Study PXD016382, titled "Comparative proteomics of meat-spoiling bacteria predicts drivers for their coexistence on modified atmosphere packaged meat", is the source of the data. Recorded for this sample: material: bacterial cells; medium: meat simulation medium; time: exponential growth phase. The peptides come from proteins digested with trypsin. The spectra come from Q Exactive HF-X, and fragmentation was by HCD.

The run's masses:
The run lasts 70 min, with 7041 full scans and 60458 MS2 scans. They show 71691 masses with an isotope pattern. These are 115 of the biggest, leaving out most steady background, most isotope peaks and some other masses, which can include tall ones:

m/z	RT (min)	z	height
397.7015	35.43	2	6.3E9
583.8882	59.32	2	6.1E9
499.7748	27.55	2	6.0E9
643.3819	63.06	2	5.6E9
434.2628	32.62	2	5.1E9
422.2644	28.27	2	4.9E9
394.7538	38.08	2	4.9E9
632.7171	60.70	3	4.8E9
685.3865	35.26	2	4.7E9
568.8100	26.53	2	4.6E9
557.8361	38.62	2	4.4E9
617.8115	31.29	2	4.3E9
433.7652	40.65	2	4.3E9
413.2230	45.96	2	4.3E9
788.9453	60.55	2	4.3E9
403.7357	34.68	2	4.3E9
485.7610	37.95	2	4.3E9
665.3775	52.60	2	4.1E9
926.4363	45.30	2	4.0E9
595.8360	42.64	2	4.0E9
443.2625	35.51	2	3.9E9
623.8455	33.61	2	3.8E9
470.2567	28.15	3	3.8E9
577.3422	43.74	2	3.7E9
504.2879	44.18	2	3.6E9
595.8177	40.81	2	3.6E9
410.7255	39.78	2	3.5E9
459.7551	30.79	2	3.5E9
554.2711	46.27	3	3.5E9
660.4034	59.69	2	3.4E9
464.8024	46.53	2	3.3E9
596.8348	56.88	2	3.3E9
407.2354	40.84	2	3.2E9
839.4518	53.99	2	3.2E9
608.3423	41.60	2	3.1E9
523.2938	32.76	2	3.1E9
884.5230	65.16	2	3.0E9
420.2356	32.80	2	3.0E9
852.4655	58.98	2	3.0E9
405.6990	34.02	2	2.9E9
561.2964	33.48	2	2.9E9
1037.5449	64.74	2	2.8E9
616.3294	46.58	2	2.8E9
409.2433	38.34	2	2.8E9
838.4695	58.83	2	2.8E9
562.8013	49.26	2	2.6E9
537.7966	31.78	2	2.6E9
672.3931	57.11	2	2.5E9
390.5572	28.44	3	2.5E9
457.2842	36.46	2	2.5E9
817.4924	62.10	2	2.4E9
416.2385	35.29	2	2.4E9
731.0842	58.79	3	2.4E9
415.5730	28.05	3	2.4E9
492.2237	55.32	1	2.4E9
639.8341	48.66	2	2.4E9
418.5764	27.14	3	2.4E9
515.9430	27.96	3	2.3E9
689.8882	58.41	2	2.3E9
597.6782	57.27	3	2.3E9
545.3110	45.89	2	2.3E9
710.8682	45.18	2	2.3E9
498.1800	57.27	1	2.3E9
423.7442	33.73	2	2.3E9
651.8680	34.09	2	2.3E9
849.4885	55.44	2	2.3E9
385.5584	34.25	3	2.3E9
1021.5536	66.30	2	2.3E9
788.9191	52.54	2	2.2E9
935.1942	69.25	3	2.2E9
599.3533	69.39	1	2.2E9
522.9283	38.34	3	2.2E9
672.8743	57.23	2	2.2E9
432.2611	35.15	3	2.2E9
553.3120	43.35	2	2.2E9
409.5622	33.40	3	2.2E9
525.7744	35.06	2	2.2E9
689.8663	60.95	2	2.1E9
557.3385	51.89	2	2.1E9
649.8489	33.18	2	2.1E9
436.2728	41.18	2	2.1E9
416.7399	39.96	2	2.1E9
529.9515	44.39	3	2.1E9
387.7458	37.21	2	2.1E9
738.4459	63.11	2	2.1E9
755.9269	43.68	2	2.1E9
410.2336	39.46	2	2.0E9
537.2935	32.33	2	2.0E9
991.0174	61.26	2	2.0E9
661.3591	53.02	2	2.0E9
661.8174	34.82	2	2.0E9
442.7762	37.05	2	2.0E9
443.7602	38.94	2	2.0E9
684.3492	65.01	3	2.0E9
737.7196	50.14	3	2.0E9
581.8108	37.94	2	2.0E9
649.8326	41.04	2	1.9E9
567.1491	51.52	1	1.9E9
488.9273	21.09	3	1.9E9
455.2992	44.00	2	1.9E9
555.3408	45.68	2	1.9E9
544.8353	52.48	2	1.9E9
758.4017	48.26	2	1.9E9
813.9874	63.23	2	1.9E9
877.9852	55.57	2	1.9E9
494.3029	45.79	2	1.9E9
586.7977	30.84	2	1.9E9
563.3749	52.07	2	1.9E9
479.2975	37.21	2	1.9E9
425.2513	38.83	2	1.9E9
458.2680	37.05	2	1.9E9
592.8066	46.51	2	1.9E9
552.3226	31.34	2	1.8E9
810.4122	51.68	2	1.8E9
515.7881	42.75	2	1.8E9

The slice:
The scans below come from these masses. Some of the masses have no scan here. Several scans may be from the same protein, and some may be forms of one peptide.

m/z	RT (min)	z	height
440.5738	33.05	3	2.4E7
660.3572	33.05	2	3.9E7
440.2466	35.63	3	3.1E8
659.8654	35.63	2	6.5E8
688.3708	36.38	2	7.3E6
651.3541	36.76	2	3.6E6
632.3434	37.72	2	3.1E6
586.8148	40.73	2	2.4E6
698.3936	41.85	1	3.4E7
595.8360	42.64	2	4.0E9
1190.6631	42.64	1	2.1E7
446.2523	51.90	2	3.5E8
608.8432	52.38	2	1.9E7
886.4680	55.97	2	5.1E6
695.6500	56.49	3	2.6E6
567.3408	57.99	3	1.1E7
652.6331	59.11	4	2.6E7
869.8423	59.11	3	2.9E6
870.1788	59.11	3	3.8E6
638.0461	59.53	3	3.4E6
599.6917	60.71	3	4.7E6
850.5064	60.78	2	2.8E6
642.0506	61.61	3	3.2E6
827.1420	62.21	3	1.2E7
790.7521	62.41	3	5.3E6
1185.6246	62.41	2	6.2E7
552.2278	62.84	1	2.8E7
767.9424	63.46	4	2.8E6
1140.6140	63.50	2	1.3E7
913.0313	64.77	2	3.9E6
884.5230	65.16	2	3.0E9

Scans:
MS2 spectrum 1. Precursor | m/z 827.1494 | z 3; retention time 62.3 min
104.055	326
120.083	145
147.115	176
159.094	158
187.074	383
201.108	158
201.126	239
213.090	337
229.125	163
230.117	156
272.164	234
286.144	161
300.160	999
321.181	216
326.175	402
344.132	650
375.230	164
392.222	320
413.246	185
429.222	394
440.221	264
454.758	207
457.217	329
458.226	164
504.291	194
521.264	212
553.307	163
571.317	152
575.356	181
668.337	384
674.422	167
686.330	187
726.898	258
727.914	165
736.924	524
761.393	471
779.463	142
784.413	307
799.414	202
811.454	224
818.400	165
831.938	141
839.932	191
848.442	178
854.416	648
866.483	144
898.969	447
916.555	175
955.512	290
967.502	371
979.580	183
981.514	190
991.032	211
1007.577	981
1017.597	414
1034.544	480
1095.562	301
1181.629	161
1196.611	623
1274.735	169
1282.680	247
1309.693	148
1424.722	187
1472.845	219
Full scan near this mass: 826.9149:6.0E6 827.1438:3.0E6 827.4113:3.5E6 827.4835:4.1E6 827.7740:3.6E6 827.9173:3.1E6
Putative peptide: LDGAAQRVPVPTGSLTELVTVLDK
P(correct): 90%
Competing matches: none
Fragment matches:
147.115  y1
201.126  a2
286.144  b3
375.230  y3
454.758  b9²⁺
504.291  b10²⁺
674.422  y6
727.914  y14-H2O²⁺
736.924  y14²⁺
811.454  b8
916.555  y8
979.580  a10
1007.577  b10
1017.597  y9
1274.735  y12
1472.845  y14
Likely interfering peptide: MPDITQIWFEASSK, 2+, precursor 826.91. Ions: y3 321.181, b3 344.132, y4 392.222, b4 457.217, y5 521.264, y6 668.337, b6 686.330, b7 799.414, y7 854.416, y8 967.502, y9 1095.562, y10 1196.611, y11 1309.693, y12 1424.722

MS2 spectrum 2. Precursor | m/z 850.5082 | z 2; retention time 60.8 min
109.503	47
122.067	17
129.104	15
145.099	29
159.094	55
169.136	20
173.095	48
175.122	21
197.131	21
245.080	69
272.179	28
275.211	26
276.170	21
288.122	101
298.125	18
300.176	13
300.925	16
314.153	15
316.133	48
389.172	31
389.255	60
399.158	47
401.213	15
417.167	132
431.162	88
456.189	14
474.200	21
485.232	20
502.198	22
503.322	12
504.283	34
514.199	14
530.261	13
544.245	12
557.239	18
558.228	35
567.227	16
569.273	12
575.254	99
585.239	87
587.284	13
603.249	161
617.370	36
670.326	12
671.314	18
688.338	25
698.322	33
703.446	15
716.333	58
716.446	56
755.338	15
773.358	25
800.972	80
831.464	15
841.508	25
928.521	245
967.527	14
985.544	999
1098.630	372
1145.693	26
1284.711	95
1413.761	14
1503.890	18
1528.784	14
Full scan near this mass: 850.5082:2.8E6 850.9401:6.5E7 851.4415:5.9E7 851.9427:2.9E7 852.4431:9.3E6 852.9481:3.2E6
Putative peptide: VPTGSLTELVTVLDKK
P(correct): 70%
Competing matches: something else (30%)
Fragment matches:
129.104  y1-H2O
169.136  a2
197.131  b2
275.211  y2
503.322  y4
703.446  y6
800.972  y15²⁺
841.508  parent-H2O²⁺
1098.630  b11
1145.693  y10
1503.890  y14

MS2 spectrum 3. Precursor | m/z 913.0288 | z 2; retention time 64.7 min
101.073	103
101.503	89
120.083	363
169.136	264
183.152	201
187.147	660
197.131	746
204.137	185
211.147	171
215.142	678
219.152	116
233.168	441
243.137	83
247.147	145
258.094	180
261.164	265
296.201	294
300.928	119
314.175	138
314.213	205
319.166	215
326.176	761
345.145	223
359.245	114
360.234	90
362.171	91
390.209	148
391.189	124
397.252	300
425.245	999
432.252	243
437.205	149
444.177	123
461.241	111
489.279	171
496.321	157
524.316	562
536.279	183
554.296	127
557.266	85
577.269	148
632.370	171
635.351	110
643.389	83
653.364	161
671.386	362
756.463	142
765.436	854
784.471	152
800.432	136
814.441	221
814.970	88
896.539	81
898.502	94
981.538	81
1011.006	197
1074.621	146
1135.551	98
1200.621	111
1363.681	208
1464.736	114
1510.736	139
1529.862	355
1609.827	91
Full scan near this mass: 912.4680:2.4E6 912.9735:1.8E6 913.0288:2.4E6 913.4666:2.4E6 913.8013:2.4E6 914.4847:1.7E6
Putative peptide: VPVPTGSLTELVTVLDK[Carbamidomethyl]
P(correct): 35%
Competing matches: VPVPTGSLTELVTVLD[Carbamidomethyl]K (5%); something else (60%)
These differ only in where the modification sits.
Fragment matches for the first candidate:
169.136  a2
197.131  b2
204.137  y1
296.201  b3
314.213  internal LVT
319.166  y2
432.252  y3
632.370  y5
765.436  y14²⁺
814.970  y15²⁺
981.538  b10
1074.621  y9
1529.862  y14

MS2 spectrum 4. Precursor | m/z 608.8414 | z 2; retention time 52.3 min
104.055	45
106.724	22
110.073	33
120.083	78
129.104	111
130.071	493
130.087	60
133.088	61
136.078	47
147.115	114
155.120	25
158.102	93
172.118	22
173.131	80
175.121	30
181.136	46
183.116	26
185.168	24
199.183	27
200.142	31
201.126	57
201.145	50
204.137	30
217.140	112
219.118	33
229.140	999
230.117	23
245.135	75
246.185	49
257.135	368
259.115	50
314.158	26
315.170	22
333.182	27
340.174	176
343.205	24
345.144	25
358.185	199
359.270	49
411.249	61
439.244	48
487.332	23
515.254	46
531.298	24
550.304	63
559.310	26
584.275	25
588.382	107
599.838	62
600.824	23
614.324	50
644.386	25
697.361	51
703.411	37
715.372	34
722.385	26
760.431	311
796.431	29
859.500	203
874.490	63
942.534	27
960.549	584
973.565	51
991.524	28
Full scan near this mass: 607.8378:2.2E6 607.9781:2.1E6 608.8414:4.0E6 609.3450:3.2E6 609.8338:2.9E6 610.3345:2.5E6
Putative peptide: [Delta:H(2)C(2)]-VMTVGDTQLVK
P(correct): 45%
Competing matches: something else (55%)
Fragment matches:
104.055  Imm-M
129.104  y1-H2O
130.087  y1-NH3
147.115  y1
173.131  internal TV-CO
183.116  internal TV-H2O
201.126  internal TV
229.140  a2
230.117  internal TQ
246.185  y2
257.135  b2
340.174  b3-H2O
343.205  y6-H2O²⁺
345.144  internal DTQ
358.185  b3
359.270  y3
439.244  b4-H2O
487.332  y4
588.382  y5
599.838  parent-H2O²⁺
703.411  y6
760.431  y7
859.500  y8
942.534  y9-H2O
960.549  y9

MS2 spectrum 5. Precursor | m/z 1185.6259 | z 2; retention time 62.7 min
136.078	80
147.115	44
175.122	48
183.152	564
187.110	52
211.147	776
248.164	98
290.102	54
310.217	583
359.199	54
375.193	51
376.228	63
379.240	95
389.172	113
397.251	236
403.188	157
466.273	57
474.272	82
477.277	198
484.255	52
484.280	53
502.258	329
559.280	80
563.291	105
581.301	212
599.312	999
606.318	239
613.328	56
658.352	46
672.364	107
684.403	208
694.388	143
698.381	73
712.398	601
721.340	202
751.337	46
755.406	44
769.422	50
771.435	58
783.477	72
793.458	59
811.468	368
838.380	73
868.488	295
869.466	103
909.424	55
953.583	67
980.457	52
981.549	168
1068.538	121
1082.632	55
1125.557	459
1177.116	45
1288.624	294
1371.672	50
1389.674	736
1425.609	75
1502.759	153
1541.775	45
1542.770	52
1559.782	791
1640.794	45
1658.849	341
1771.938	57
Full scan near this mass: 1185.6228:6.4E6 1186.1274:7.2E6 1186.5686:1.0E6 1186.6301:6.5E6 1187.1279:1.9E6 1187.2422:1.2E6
Putative peptide: PIVSSDIVGITYGSLFDETQTK
P(correct): 99%
Competing matches: none
Fragment matches:
136.078  Imm-Y
147.115  y1
183.152  a2
187.110  internal VS
211.147  b2
248.164  y2
290.102  internal SSD
310.217  b3
359.199  y3-NH3
376.228  y3
379.240  b4-H2O
389.172  internal VSSD
397.251  b4
403.188  internal SSDI
466.273  b5-H2O
477.277  y4
484.280  b5
581.301  b6-H2O
599.312  b6
606.318  y5
684.403  a7
694.388  b7-H2O
712.398  b7
721.340  y6
783.477  a8
793.458  b8-H2O
811.468  b8
868.488  b9
1068.538  y9
1082.632  b11
1125.557  y10
1177.116  parent-NH3²⁺
1288.624  y11
1371.672  y12-H2O
1389.674  y12
1502.759  y13
1541.775  y14-H2O
1542.770  y14-H2O iso1
1559.782  y14
1658.849  y15
1771.938  y16

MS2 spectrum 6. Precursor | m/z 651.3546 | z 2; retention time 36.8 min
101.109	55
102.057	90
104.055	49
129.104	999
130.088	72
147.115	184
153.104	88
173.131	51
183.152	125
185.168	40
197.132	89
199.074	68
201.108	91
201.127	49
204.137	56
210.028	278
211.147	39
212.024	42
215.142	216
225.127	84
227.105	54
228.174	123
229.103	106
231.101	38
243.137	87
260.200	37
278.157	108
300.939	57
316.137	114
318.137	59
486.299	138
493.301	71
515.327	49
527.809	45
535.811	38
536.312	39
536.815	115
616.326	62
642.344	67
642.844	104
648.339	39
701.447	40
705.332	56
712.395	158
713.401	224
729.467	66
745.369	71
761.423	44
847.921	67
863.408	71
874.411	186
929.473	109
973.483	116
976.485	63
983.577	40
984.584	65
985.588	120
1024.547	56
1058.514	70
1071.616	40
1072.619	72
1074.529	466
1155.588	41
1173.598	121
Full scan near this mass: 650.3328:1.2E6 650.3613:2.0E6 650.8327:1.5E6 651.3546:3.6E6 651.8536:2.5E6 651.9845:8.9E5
Putative peptide: KVTVEEVN[Ammonia-loss]AAMK
P(correct): 70%
Competing matches: something else (30%)
Fragment matches:
101.109  a1
102.057  Imm-E
104.055  Imm-M
129.104  y1-H2O
130.088  y1-NH3
147.115  y1
211.147  b2-NH3
228.174  b2
278.157  y2
616.326  y6
642.344  parent-H2O²⁺
642.844  parent-NH3²⁺
745.369  y7
874.411  y8
973.483  y9
1024.547  b10
1074.529  y10
1155.588  b11
1173.598  y11

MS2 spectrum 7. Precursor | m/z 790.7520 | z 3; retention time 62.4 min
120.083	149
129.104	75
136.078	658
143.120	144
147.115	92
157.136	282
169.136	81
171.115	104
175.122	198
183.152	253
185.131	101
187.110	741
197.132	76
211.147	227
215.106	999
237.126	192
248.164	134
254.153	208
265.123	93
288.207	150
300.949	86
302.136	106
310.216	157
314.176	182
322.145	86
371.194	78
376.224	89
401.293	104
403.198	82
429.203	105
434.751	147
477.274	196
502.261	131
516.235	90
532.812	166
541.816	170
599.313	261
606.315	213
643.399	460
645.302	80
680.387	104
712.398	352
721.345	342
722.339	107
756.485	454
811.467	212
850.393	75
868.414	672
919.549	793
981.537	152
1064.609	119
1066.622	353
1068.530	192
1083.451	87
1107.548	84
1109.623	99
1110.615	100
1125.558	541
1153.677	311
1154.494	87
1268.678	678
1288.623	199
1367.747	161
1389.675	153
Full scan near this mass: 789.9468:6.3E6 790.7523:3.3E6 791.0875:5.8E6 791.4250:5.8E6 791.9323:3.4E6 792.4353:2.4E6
The same neutral mass as scan 5, in a different charge state and at about the same time. Shared peaks include scan 5's y3, y4, y5, y6, y9, y10, y11 and y12.
Putative peptide: PIVSSDIVGITYGSLFDETQTK
P(correct): 99%
Competing matches: none
Fragment matches:
120.083  Imm-F
129.104  y1-H2O
136.078  Imm-Y
147.115  y1
183.152  a2
211.147  b2
248.164  y2
310.216  b3
322.145  internal TYG
376.224  y3
477.274  y4
599.313  b6
606.315  y5
712.398  b7
721.345  y6
811.467  b8
868.414  y7
1064.609  b11-H2O
1068.530  y9
1107.548  y10-H2O
1125.558  y10
1288.623  y11
1389.675  y12

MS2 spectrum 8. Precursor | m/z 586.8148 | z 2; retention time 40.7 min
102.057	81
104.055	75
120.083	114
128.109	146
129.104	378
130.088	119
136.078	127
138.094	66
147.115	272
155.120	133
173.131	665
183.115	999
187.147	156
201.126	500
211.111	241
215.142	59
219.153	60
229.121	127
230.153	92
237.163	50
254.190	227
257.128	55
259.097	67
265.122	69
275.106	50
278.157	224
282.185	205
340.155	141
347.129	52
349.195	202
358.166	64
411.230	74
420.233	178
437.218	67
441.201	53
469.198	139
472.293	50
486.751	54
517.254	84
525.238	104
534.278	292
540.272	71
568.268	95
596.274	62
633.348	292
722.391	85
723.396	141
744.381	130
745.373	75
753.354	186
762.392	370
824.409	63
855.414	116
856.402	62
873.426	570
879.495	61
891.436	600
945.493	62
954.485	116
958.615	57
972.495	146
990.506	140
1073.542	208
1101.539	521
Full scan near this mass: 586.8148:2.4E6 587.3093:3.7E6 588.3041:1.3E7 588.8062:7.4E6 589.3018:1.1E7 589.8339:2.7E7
Putative peptide: VTVE[Dehydrated]EVNAAMK
P(correct): 85%
Competing matches: something else (15%)
Fragment matches:
102.057  Imm-E
104.055  Imm-M
129.104  y1-H2O
130.088  y1-NH3
147.115  y1
173.131  a2
183.115  b2-H2O
201.126  b2
211.111  internal VE[Dehydrated]
229.121  internal EV
257.128  internal NAA
278.157  y2
282.185  b3-H2O
340.155  internal VE[Dehydrated]E
349.195  y3
411.230  b4
420.233  y4
437.218  y8²⁺
441.201  internal TVE[Dehydrated]E
486.751  y9²⁺
517.254  y5-NH3
534.278  y5
540.272  b5
633.348  y6
744.381  y7-H2O
762.392  y7
855.414  y8-H2O
856.402  y8-NH3
873.426  y8
954.485  y9-H2O
972.495  y9
1073.542  y10

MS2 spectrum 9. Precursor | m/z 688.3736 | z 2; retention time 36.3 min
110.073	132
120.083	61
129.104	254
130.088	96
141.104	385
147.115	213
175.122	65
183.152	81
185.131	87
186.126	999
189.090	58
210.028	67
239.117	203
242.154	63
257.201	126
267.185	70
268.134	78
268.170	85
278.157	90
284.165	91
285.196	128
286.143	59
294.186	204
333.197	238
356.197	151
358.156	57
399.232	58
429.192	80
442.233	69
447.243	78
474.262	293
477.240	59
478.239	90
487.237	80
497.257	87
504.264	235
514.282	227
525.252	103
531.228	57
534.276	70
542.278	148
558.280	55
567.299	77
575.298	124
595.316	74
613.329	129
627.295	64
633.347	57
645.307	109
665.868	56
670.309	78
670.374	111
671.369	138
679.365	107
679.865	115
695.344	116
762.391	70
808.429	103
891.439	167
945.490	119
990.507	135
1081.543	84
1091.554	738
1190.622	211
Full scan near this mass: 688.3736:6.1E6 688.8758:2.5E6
Relative to scan 8, the neutral mass is about 203.12 Da heavier. Recurring here: scan 8's y1, y2, y5, y6 and y7.
Putative peptide: [Carbamidomethyl]-KVTVEEVNAAMK
P(correct): 80%
Competing matches: K[Carbamidomethyl]VTVEEVNAAMK (10%)
These differ only in where the modification sits.
Fragment matches for the first candidate:
129.104  y1-H2O
130.088  y1-NH3
147.115  y1
186.126  b1
257.201  a2
267.185  b2-H2O
268.170  b2-NH3
278.157  y2
285.196  b2
356.197  internal VNAA
514.282  b9²⁺
534.276  y5
633.347  y6
679.365  parent-H2O²⁺
679.865  parent-NH3²⁺
762.391  y7
891.439  y8
990.507  y9
1091.554  y10
1190.622  y11

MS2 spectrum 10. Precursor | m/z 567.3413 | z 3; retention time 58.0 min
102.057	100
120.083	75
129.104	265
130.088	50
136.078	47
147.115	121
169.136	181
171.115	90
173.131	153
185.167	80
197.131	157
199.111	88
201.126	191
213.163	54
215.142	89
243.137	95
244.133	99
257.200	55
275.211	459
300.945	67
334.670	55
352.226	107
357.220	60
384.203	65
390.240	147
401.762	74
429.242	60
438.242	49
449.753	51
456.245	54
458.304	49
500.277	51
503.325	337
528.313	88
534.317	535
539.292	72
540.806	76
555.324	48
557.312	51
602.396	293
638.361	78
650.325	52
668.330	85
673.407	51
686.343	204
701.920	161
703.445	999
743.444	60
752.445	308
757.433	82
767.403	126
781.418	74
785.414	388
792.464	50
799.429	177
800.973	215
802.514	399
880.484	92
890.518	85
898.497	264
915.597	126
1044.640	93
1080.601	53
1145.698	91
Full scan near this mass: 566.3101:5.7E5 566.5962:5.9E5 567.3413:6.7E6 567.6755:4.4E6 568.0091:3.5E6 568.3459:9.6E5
Putative peptide: VPTGSLTELVTVLDKK
P(correct): 99%
Competing matches: none
Fragment matches:
102.057  Imm-E
129.104  y1-H2O
130.088  y1-NH3
147.115  y1
169.136  a2
171.115  internal PT-CO
173.131  internal SL-CO
185.167  internal LV-CO
197.131  b2
199.111  internal PT
201.126  internal SL
213.163  internal LV
215.142  internal LT
243.137  internal EL
244.133  internal DK
257.200  y2-H2O
275.211  y2
352.226  y6²⁺
357.220  internal LDK
390.240  y3
401.762  y7²⁺
429.242  internal TVLD
458.304  y8²⁺
503.325  y4
534.317  y15³⁺
555.324  b6
602.396  y5
638.361  b7-H2O
673.407  y12²⁺
701.920  y13²⁺
703.445  y6
743.444  y14-H2O²⁺
752.445  y14²⁺
767.403  b8-H2O
785.414  b8
792.464  y15-NH3²⁺
800.973  y15²⁺
802.514  y7
880.484  b9-H2O
898.497  b9
915.597  y8
1044.640  y9
1080.601  b11-H2O
1145.698  y10

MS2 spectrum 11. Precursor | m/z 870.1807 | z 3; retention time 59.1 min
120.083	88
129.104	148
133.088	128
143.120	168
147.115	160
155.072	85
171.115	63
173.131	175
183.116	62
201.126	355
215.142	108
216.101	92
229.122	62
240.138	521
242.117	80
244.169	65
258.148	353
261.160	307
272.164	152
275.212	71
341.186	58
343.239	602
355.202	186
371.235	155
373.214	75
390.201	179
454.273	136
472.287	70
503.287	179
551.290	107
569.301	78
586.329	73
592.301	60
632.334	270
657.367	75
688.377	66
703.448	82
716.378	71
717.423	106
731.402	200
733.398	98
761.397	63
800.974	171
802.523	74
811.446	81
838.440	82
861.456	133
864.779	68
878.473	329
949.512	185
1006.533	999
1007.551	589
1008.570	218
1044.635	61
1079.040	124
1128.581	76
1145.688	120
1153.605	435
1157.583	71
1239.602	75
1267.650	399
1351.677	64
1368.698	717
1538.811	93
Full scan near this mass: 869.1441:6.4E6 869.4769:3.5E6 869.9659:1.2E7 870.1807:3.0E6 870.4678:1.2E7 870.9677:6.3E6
Putative peptide: LDGAAQRVPVPTGSLTELVTVLDKK selected as M+1
P(correct): 85%
Competing matches: something else (15%)
Fragment matches:
129.104  y1-H2O
147.115  y1
201.126  a2
229.122  b2
258.148  a3
275.212  y2
373.214  y3-NH3
703.448  y6
800.974  y15²⁺
802.523  y7
811.446  b8
838.440  b17-NH3²⁺
1007.551  b10
1044.635  y9
1145.688  y10

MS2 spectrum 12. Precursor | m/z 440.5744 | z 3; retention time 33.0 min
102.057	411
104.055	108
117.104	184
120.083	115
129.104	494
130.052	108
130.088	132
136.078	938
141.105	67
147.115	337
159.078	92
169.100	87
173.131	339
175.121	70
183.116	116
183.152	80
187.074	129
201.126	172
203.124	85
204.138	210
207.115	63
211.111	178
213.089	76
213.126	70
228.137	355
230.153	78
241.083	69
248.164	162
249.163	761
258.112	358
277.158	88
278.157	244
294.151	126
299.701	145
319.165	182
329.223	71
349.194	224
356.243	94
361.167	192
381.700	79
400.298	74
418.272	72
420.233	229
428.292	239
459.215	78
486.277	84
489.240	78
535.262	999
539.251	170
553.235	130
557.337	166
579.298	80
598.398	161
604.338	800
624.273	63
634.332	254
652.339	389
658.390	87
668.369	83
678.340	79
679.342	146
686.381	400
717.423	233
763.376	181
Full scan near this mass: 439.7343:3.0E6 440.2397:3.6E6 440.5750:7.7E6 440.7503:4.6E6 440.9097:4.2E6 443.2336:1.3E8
Compared with scan 8, the neutral mass is about 147.09 Da heavier. Recurring here: scan 8's y1, y2, y3 and y4.
Putative peptide: KVTVEEVN[Deamidated]AAMK
P(correct): 99%
Competing matches: none
Fragment matches:
102.057  Imm-E
104.055  Imm-M
129.104  y1-H2O
130.088  y1-NH3
147.115  y1
258.112  internal N[Deamidated]AA
278.157  y2
329.223  b3
349.194  y3
400.298  a4
420.233  y4
428.292  b4
459.215  internal TVEE
535.262  y5
557.337  b5
634.332  y6
658.390  a6
668.369  b6-H2O
686.381  b6
763.376  y7

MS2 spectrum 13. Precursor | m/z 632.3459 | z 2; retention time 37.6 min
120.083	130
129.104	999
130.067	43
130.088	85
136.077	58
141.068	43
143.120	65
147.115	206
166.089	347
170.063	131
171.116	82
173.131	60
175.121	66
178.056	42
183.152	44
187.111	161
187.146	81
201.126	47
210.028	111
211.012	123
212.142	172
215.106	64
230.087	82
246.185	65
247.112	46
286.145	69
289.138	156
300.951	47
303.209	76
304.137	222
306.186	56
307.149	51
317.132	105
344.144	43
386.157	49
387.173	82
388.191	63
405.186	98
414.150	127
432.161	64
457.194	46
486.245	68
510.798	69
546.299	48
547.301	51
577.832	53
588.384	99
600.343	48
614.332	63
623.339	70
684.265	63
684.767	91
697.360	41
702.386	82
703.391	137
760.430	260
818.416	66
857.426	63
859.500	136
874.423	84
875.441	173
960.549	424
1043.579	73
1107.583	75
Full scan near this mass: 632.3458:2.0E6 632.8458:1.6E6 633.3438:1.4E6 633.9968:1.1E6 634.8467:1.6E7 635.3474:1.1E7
Putative peptide: [Carbamidomethyl]-VM[Oxidation]TVGDTQLVK
P(correct): 85%
Competing matches: something else (15%)
Fragment matches:
129.104  a1
130.088  y1-NH3
147.115  y1
173.131  internal TV-CO
201.126  internal TV
246.185  y2
304.137  b2
387.173  b3-H2O
405.186  b3
486.245  b4-H2O
588.384  y5
600.343  parent-CH4SO²⁺
623.339  parent-H2O²⁺
760.430  y7
859.500  y8
960.549  y9
1107.583  y10

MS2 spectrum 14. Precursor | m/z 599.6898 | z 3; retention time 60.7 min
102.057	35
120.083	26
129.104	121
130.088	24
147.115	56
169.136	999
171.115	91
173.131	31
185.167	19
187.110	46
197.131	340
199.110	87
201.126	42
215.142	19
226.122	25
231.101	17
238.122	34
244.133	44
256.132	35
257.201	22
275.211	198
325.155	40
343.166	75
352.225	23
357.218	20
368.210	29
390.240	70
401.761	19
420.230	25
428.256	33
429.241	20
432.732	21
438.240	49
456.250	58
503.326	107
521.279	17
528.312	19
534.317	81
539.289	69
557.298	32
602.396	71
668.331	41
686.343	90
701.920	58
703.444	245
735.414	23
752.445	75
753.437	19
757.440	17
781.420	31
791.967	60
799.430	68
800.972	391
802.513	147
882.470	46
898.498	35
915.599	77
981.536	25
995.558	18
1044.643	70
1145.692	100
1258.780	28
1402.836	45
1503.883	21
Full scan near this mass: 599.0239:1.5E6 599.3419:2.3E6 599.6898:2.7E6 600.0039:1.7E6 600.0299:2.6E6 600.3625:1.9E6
Relative to scan 10, the neutral mass is about 97.05 Da heavier. Recurring here: that scan's y7²⁺, y8, y9, y10, y13²⁺, y14²⁺, y15²⁺ and y15³⁺. Shifted by that mass: that scan's b8 to 882.470 (b9 here), b9 to 995.558 (b10 here).
Putative peptide: PVPTGSLTELVTVLDKK
P(correct): 99%
Competing matches: none
Fragment matches:
102.057  Imm-E
129.104  y1-H2O
130.088  y1-NH3
147.115  y1
169.136  a2
171.115  internal PT-CO
173.131  internal SL-CO
187.110  y3-NH3²⁺
197.131  b2
199.110  internal PT
201.126  internal SL
215.142  internal LT
231.101  internal TE
238.122  internal PTG-H2O
244.133  internal DK
256.132  internal PTG
257.201  y2-H2O
275.211  y2
343.166  internal PTGS
352.225  y6²⁺
357.218  internal LDK
390.240  y3
401.761  y7²⁺
429.241  internal TVLD
456.250  internal PTGSL
503.326  y4
521.279  b6-H2O
534.317  y15³⁺
539.289  b6
557.298  internal PTGSLT
602.396  y5
701.920  y13²⁺
703.444  y6
735.414  b8-H2O
752.445  y14²⁺
791.967  y15-H2O²⁺
800.972  y15²⁺
802.513  y7
882.470  b9
915.599  y8
995.558  b10
1044.643  y9
1145.692  y10
1258.780  y11
1402.836  y13
1503.883  y14

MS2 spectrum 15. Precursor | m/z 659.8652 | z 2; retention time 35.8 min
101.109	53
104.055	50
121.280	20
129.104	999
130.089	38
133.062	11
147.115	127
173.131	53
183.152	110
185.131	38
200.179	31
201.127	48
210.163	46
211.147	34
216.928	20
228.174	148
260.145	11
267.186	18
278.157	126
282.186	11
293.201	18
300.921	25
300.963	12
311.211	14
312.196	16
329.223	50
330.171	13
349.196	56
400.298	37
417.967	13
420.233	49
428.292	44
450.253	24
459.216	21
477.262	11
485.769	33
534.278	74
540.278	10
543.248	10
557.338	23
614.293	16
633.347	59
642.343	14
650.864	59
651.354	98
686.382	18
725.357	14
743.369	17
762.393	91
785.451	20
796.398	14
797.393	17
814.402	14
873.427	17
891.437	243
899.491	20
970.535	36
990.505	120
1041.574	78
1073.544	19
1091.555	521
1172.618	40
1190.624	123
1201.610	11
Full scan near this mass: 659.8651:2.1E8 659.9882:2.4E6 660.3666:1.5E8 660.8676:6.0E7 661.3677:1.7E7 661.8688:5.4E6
Against scan 12, this peptide measures about 0.99 Da lighter. Recurring here: scan 12's b3, b4, b5, b6, y1, y2, y3 and y4. Moved by the same mass: scan 12's y5 to 534.278, y6 to 633.347, y7 to 762.393.
Putative peptide: KVTVEEVNAAMK
P(correct): 99%
Competing matches: none
Fragment matches:
101.109  a1
104.055  Imm-M
129.104  y1-H2O
130.089  y1-NH3
147.115  y1
173.131  internal VT-CO
200.179  a2
201.127  internal VT
210.163  b2-H2O
211.147  b2-NH3
228.174  b2
260.145  y2-H2O
278.157  y2
311.211  b3-H2O
312.196  b3-NH3
329.223  b3
330.171  internal TVE
349.196  y3
400.298  a4
420.233  y4
428.292  b4
450.253  b8²⁺
459.216  internal TVEE
477.262  b9-NH3²⁺
485.769  b9²⁺
534.278  y5
557.338  b5
633.347  y6
650.864  parent-H2O²⁺
651.354  parent-NH3²⁺
686.382  b6
762.393  y7
785.451  b7
873.427  y8-H2O
891.437  y8
899.491  b8
970.535  b9
990.505  y9
1041.574  b10
1073.544  y10-H2O
1091.555  y10
1172.618  b11
1190.624  y11

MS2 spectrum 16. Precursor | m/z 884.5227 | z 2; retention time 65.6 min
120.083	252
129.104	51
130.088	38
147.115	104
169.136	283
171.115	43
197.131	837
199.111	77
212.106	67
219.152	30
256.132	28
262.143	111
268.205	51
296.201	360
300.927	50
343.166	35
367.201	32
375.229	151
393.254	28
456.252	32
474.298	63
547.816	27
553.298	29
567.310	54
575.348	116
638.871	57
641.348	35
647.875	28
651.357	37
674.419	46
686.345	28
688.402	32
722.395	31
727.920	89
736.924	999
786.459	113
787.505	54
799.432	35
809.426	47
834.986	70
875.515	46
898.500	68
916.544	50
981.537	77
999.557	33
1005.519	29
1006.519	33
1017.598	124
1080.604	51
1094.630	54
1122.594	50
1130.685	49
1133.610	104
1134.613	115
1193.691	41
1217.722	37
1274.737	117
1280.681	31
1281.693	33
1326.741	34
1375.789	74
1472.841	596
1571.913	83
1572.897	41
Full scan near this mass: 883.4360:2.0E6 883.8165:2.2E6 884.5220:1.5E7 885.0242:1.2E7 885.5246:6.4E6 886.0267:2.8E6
Compared with scan 1, the neutral mass is about 711.40 Da lighter. Shared peaks include scan 1's y1, y3, y6, y8, y9, y12, y14 and y14²⁺.
Putative peptide: VPVPTGSLTELVTVLDK
P(correct): 99%
Competing matches: none
Fragment matches:
129.104  y1-H2O
130.088  y1-NH3
147.115  y1
169.136  a2
171.115  internal PT-CO
197.131  b2
199.111  internal PT
256.132  internal PTG
262.143  y2
268.205  a3
296.201  b3
343.166  internal PTGS
375.229  y3
393.254  b4
456.252  internal PTGSL
474.298  y4
575.348  y5
674.419  y6
688.402  y13²⁺
727.920  y14-H2O²⁺
736.924  y14²⁺
786.459  y15²⁺
787.505  y7
834.986  y16²⁺
875.515  parent-H2O²⁺
916.544  y8
981.537  b10
1017.598  y9
1094.630  b11
1130.685  y10
1193.691  b12
1217.722  y11
1274.737  y12
1375.789  y13
1472.841  y14
1571.913  y15

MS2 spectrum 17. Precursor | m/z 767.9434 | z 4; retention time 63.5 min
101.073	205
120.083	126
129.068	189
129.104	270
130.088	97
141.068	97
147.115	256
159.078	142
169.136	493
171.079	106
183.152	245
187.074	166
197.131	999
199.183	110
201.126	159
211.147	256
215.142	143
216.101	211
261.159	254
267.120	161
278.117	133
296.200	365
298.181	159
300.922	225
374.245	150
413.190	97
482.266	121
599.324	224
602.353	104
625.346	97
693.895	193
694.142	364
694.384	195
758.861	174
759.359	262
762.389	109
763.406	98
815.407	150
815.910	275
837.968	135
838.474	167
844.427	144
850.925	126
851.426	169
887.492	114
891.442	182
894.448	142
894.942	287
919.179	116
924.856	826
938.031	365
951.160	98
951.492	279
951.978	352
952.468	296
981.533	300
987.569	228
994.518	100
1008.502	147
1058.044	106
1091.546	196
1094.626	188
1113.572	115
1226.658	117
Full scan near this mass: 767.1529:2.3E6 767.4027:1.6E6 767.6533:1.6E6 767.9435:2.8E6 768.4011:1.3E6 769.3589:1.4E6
Putative peptide: VPVPTGSLTELVTVLDKKVTVEEVNAAMK selected as M+1
P(correct): 90%
Competing matches: none
Fragment matches:
129.104  y1-H2O
130.088  y1-NH3
147.115  y1
169.136  a2
197.131  b2
296.200  b3
298.181  internal VPT
693.895  y26⁴⁺
694.142  y26⁴⁺ iso1
762.389  y7
837.968  y15²⁺
838.474  y15²⁺ iso1
887.492  y16²⁺
891.442  y8
924.856  y26³⁺
938.031  y17²⁺
981.533  b10
987.569  y18²⁺
1091.546  y10
1094.626  b11

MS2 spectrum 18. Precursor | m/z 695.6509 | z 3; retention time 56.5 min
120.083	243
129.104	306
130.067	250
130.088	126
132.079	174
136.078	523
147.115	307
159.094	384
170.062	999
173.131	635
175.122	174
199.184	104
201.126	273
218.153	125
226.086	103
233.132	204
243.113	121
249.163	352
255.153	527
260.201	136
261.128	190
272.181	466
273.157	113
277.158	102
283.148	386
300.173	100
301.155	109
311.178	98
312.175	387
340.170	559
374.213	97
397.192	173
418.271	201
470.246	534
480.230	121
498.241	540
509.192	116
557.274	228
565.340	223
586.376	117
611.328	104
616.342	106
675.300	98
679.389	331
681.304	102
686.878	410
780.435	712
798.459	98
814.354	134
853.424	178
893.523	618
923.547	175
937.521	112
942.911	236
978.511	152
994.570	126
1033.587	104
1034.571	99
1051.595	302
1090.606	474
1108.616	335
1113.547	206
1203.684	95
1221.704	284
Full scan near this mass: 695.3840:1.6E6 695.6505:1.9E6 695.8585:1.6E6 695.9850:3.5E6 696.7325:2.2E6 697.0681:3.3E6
Putative peptide: TVAWYDNEMSYTAQLVR with a calcium ion in place of two protons (+37.947 Da); the site is not settled
P(correct): 40%
Competing matches: something else (60%)
Fragment matches:
136.078  Imm-Y
159.094  Imm-W
173.131  a2
175.122  y1
201.126  b2
586.376  y5
675.300  y11²⁺
814.354  y13²⁺
937.521  y8
942.911  y15²⁺

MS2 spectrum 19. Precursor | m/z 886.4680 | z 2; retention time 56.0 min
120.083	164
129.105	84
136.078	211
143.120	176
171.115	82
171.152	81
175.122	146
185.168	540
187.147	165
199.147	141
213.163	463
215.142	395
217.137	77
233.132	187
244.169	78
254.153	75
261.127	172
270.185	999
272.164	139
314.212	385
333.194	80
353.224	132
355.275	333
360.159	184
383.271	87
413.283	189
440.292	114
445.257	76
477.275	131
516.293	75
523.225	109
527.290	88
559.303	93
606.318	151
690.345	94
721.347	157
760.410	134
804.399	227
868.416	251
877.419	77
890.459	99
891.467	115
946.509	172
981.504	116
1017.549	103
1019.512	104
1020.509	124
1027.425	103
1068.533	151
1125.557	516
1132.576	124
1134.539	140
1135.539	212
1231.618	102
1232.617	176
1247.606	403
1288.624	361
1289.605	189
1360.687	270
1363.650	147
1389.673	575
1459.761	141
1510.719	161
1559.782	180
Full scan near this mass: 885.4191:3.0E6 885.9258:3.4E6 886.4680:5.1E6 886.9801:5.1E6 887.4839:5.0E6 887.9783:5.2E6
Compared with scan 7, the neutral mass is about 598.31 Da lighter. The peaks in common include that scan's y4, y5, y6, y7, y9, y10, y11 and y12.
Putative peptide: IVGITYGSLFDETQTK
P(correct): 99%
Competing matches: none
Fragment matches:
120.083  Imm-F
129.105  y1-H2O
136.078  Imm-Y
143.120  internal GI-CO
171.115  internal GI
185.168  a2
187.147  internal IT-CO
213.163  b2
215.142  internal IT
254.153  internal GIT-H2O
270.185  b3
272.164  internal GIT
355.275  a4
383.271  b4
477.275  y4
606.318  y5
721.347  y6
868.416  y7
981.504  y8
1068.533  y9
1125.557  y10
1288.624  y11
1389.673  y12
1559.782  y14

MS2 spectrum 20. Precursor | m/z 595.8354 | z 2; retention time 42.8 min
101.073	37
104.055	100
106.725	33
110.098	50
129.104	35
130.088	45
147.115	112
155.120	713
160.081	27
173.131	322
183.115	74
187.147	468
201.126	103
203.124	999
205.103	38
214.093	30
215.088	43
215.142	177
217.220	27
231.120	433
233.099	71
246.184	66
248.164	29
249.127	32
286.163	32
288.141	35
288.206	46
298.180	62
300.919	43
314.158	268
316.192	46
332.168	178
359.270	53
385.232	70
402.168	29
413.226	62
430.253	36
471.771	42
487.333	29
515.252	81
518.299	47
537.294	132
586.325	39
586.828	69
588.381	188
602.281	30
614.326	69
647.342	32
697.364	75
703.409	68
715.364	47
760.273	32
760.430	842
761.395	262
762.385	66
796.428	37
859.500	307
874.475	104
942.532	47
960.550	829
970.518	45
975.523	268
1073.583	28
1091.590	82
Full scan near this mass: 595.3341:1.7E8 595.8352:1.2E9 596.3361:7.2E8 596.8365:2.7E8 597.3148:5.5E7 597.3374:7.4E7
Compared with scan 13, the neutral mass is about 73.02 Da lighter. Recurring here: that scan's y1, y2, y5, y7, y8 and y9. Moved by the same mass: that scan's b2 to 231.120, b3 to 332.168.
Putative peptide: VMTVGDTQLVK
P(correct): 99%
Competing matches: none
Fragment matches:
101.073  Imm-Q
104.055  Imm-M
129.104  y1-H2O
130.088  y1-NH3
147.115  y1
173.131  internal TV-CO
183.115  internal TV-H2O
201.126  internal TV
203.124  a2
205.103  internal MT-CO
215.088  internal MT-H2O
231.120  b2
233.099  internal MT
246.184  y2
314.158  b3-H2O
332.168  b3
359.270  y3
402.168  internal GDTQ
413.226  b4-H2O
430.253  y8²⁺
471.771  y9-H2O²⁺
487.333  y4
537.294  y10-H2O²⁺
586.828  parent-H2O²⁺
588.381  y5
703.409  y6
760.430  y7
859.500  y8
942.532  y9-H2O
960.550  y9
1073.583  y10-H2O
1091.590  y10

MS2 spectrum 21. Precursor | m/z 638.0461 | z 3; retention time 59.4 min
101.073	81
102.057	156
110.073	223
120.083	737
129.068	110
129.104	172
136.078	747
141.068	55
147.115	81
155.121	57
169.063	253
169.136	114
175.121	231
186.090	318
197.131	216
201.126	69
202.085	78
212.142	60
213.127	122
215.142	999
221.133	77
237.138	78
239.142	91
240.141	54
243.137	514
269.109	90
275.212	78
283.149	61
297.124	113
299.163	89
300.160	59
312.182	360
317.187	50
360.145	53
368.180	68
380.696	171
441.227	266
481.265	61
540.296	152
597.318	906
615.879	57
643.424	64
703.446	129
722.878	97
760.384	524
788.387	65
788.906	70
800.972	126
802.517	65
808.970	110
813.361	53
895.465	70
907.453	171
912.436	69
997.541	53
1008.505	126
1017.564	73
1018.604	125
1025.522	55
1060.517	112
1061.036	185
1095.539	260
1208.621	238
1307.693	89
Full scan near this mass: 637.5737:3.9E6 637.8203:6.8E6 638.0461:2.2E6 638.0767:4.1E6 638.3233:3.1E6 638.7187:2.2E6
Putative peptide: VP[Oxidation]VPTGSLTELVTVLDKK
P(correct): 25%
Competing matches: VPVP[Oxidation]TGSLTELVTVLDKK (10%); something else (65%)
These differ only in where the modification sits.
Fragment matches for the first candidate:
102.057  Imm-E
129.104  y1-H2O
147.115  y1
213.127  b2
275.212  y2
703.446  y6
800.972  y15²⁺
802.517  y7
997.541  b10

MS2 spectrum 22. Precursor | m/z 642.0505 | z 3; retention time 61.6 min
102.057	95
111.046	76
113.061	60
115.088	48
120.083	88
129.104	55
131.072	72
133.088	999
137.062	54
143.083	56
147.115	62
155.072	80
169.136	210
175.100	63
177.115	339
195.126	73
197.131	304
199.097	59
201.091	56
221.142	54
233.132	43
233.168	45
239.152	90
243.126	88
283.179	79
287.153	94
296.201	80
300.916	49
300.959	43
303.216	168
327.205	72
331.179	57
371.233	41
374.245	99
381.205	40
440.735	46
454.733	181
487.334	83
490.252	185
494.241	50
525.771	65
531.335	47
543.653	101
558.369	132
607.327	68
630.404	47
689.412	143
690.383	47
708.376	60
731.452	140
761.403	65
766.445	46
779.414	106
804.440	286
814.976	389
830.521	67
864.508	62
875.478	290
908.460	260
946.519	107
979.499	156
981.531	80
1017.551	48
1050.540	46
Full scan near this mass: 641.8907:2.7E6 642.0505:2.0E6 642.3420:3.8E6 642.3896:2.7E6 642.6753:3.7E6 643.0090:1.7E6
Putative peptide: VPVPTGSLTELVT[Formyl]VLDKK
P(correct): 35%
Competing matches: something else (65%)
Fragment matches:
102.057  Imm-E
129.104  y1-H2O
147.115  y1
169.136  a2
197.131  b2
296.201  b3
543.653  y15³⁺
766.445  y14²⁺
814.976  y15²⁺
830.521  y7
864.508  y16²⁺
981.531  b10

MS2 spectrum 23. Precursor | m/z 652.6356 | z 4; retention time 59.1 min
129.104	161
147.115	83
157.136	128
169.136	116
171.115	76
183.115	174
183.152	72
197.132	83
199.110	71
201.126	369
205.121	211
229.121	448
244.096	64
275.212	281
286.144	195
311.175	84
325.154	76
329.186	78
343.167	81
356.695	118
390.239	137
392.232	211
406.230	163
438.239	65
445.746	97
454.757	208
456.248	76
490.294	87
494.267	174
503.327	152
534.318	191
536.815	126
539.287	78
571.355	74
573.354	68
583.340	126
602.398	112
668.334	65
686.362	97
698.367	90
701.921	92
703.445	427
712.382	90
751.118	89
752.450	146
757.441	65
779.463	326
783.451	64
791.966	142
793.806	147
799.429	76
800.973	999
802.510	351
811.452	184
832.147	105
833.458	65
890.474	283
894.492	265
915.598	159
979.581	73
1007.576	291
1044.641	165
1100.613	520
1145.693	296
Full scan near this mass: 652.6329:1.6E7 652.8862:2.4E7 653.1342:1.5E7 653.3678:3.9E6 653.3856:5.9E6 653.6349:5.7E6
Compared with scan 1, this peptide measures about 128.09 Da heavier. Recurring here: that scan's b3, b8, b9²⁺, b10 and y1. Shifted by that mass, divided by the ion's charge: scan 1's y3 to 503.327 (y4 here), y6 to 802.510 (y7 here), y8 to 1044.641 (y9 here), y9 to 1145.693 (y10 here), y14²⁺ to 800.973 (y15²⁺ here).
Putative peptide: LDGAAQRVPVPTGSLTELVTVLDKK
P(correct): 99%
Competing matches: none
Fragment matches:
129.104  y1-H2O
147.115  y1
169.136  internal VP-CO
171.115  internal PT-CO
197.132  internal VP
199.110  internal PT
201.126  a2
229.121  b2
244.096  internal DGA
275.212  y2
286.144  b3
343.167  internal PTGS
356.695  b7²⁺
390.239  y3
406.230  b8²⁺
454.757  b9²⁺
503.327  y4
534.318  y15³⁺
539.287  internal PVPTGS
573.354  y10²⁺
602.398  y5
701.921  y13²⁺
703.445  y6
712.382  b7
751.118  y21³⁺
752.450  y14²⁺
791.966  y15-H2O²⁺
793.806  y23³⁺
800.973  y15²⁺
802.510  y7
811.452  b8
832.147  y24³⁺
894.492  b18-H2O²⁺
915.598  y8
979.581  a10
1007.576  b10
1044.641  y9
1145.693  y10

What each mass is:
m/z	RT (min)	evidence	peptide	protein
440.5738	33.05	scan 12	KVTVEEVN[Deamidated]AAMK	gap
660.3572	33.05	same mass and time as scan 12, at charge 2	KVTVEEVN[Deamidated]AAMK	gap
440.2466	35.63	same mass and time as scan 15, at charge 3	KVTVEEVNAAMK	gap
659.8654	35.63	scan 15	KVTVEEVNAAMK	gap
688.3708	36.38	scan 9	[Carbamidomethyl]-KVTVEEVNAAMK (site uncertain)	gap
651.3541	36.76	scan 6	KVTVEEVN[Ammonia-loss]AAMK (uncertain)	gap, if the peptide is right
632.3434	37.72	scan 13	[Carbamidomethyl]-VM[Oxidation]TVGDTQLVK	gap
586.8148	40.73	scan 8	VTVE[Dehydrated]EVNAAMK	gap
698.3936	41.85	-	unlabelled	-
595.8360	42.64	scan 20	VMTVGDTQLVK	gap
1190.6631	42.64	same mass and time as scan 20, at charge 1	VMTVGDTQLVK	gap
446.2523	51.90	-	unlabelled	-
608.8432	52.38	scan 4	[Delta:H(2)C(2)]-VMTVGDTQLVK (only a guess)	gap, if the peptide is right
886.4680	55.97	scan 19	IVGITYGSLFDETQTK	gap
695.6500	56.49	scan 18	TVAWYDNEMSYTAQLVR and a calcium ion in place of two protons (+37.947 Da), position not fixed by the fragments (only a guess)	gap, if the peptide is right
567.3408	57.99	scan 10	VPTGSLTELVTVLDKK	gap
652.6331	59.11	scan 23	LDGAAQRVPVPTGSLTELVTVLDKK	gap
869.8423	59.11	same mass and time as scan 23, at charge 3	LDGAAQRVPVPTGSLTELVTVLDKK	gap
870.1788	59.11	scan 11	LDGAAQRVPVPTGSLTELVTVLDKK selected as M+1	gap
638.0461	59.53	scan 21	VP[Oxidation]VPTGSLTELVTVLDKK (only a guess)	gap, if the peptide is right
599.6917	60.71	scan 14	PVPTGSLTELVTVLDKK	gap
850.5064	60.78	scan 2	VPTGSLTELVTVLDKK (uncertain)	gap, if the peptide is right
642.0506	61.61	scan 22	VPVPTGSLTELVT[Formyl]VLDKK (only a guess)	gap, if the peptide is right
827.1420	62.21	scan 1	LDGAAQRVPVPTGSLTELVTVLDK	gap
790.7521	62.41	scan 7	PIVSSDIVGITYGSLFDETQTK	gap
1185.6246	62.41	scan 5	PIVSSDIVGITYGSLFDETQTK	gap
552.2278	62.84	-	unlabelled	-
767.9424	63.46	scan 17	VPVPTGSLTELVTVLDKKVTVEEVNAAMK selected as M+1	gap
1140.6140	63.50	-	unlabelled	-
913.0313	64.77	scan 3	VPVPTGSLTELVTVLDK[Carbamidomethyl] (only a guess)	gap, if the peptide is right
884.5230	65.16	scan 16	VPVPTGSLTELVTVLDK	gap

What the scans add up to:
- Scans 1, 5, 7, 8, 9, 10, 11, 12, 13, 14, 15, 16, 17, 19, 20 and 23: 11 peptides of Glyceraldehyde-3-phosphate dehydrogenase (gap, A0A1D2K175). These scans cover residues 228-263 and 279-311 of its 338 residues. Scans 2, 3, 4, 6, 18, 21 and 22 may belong here too.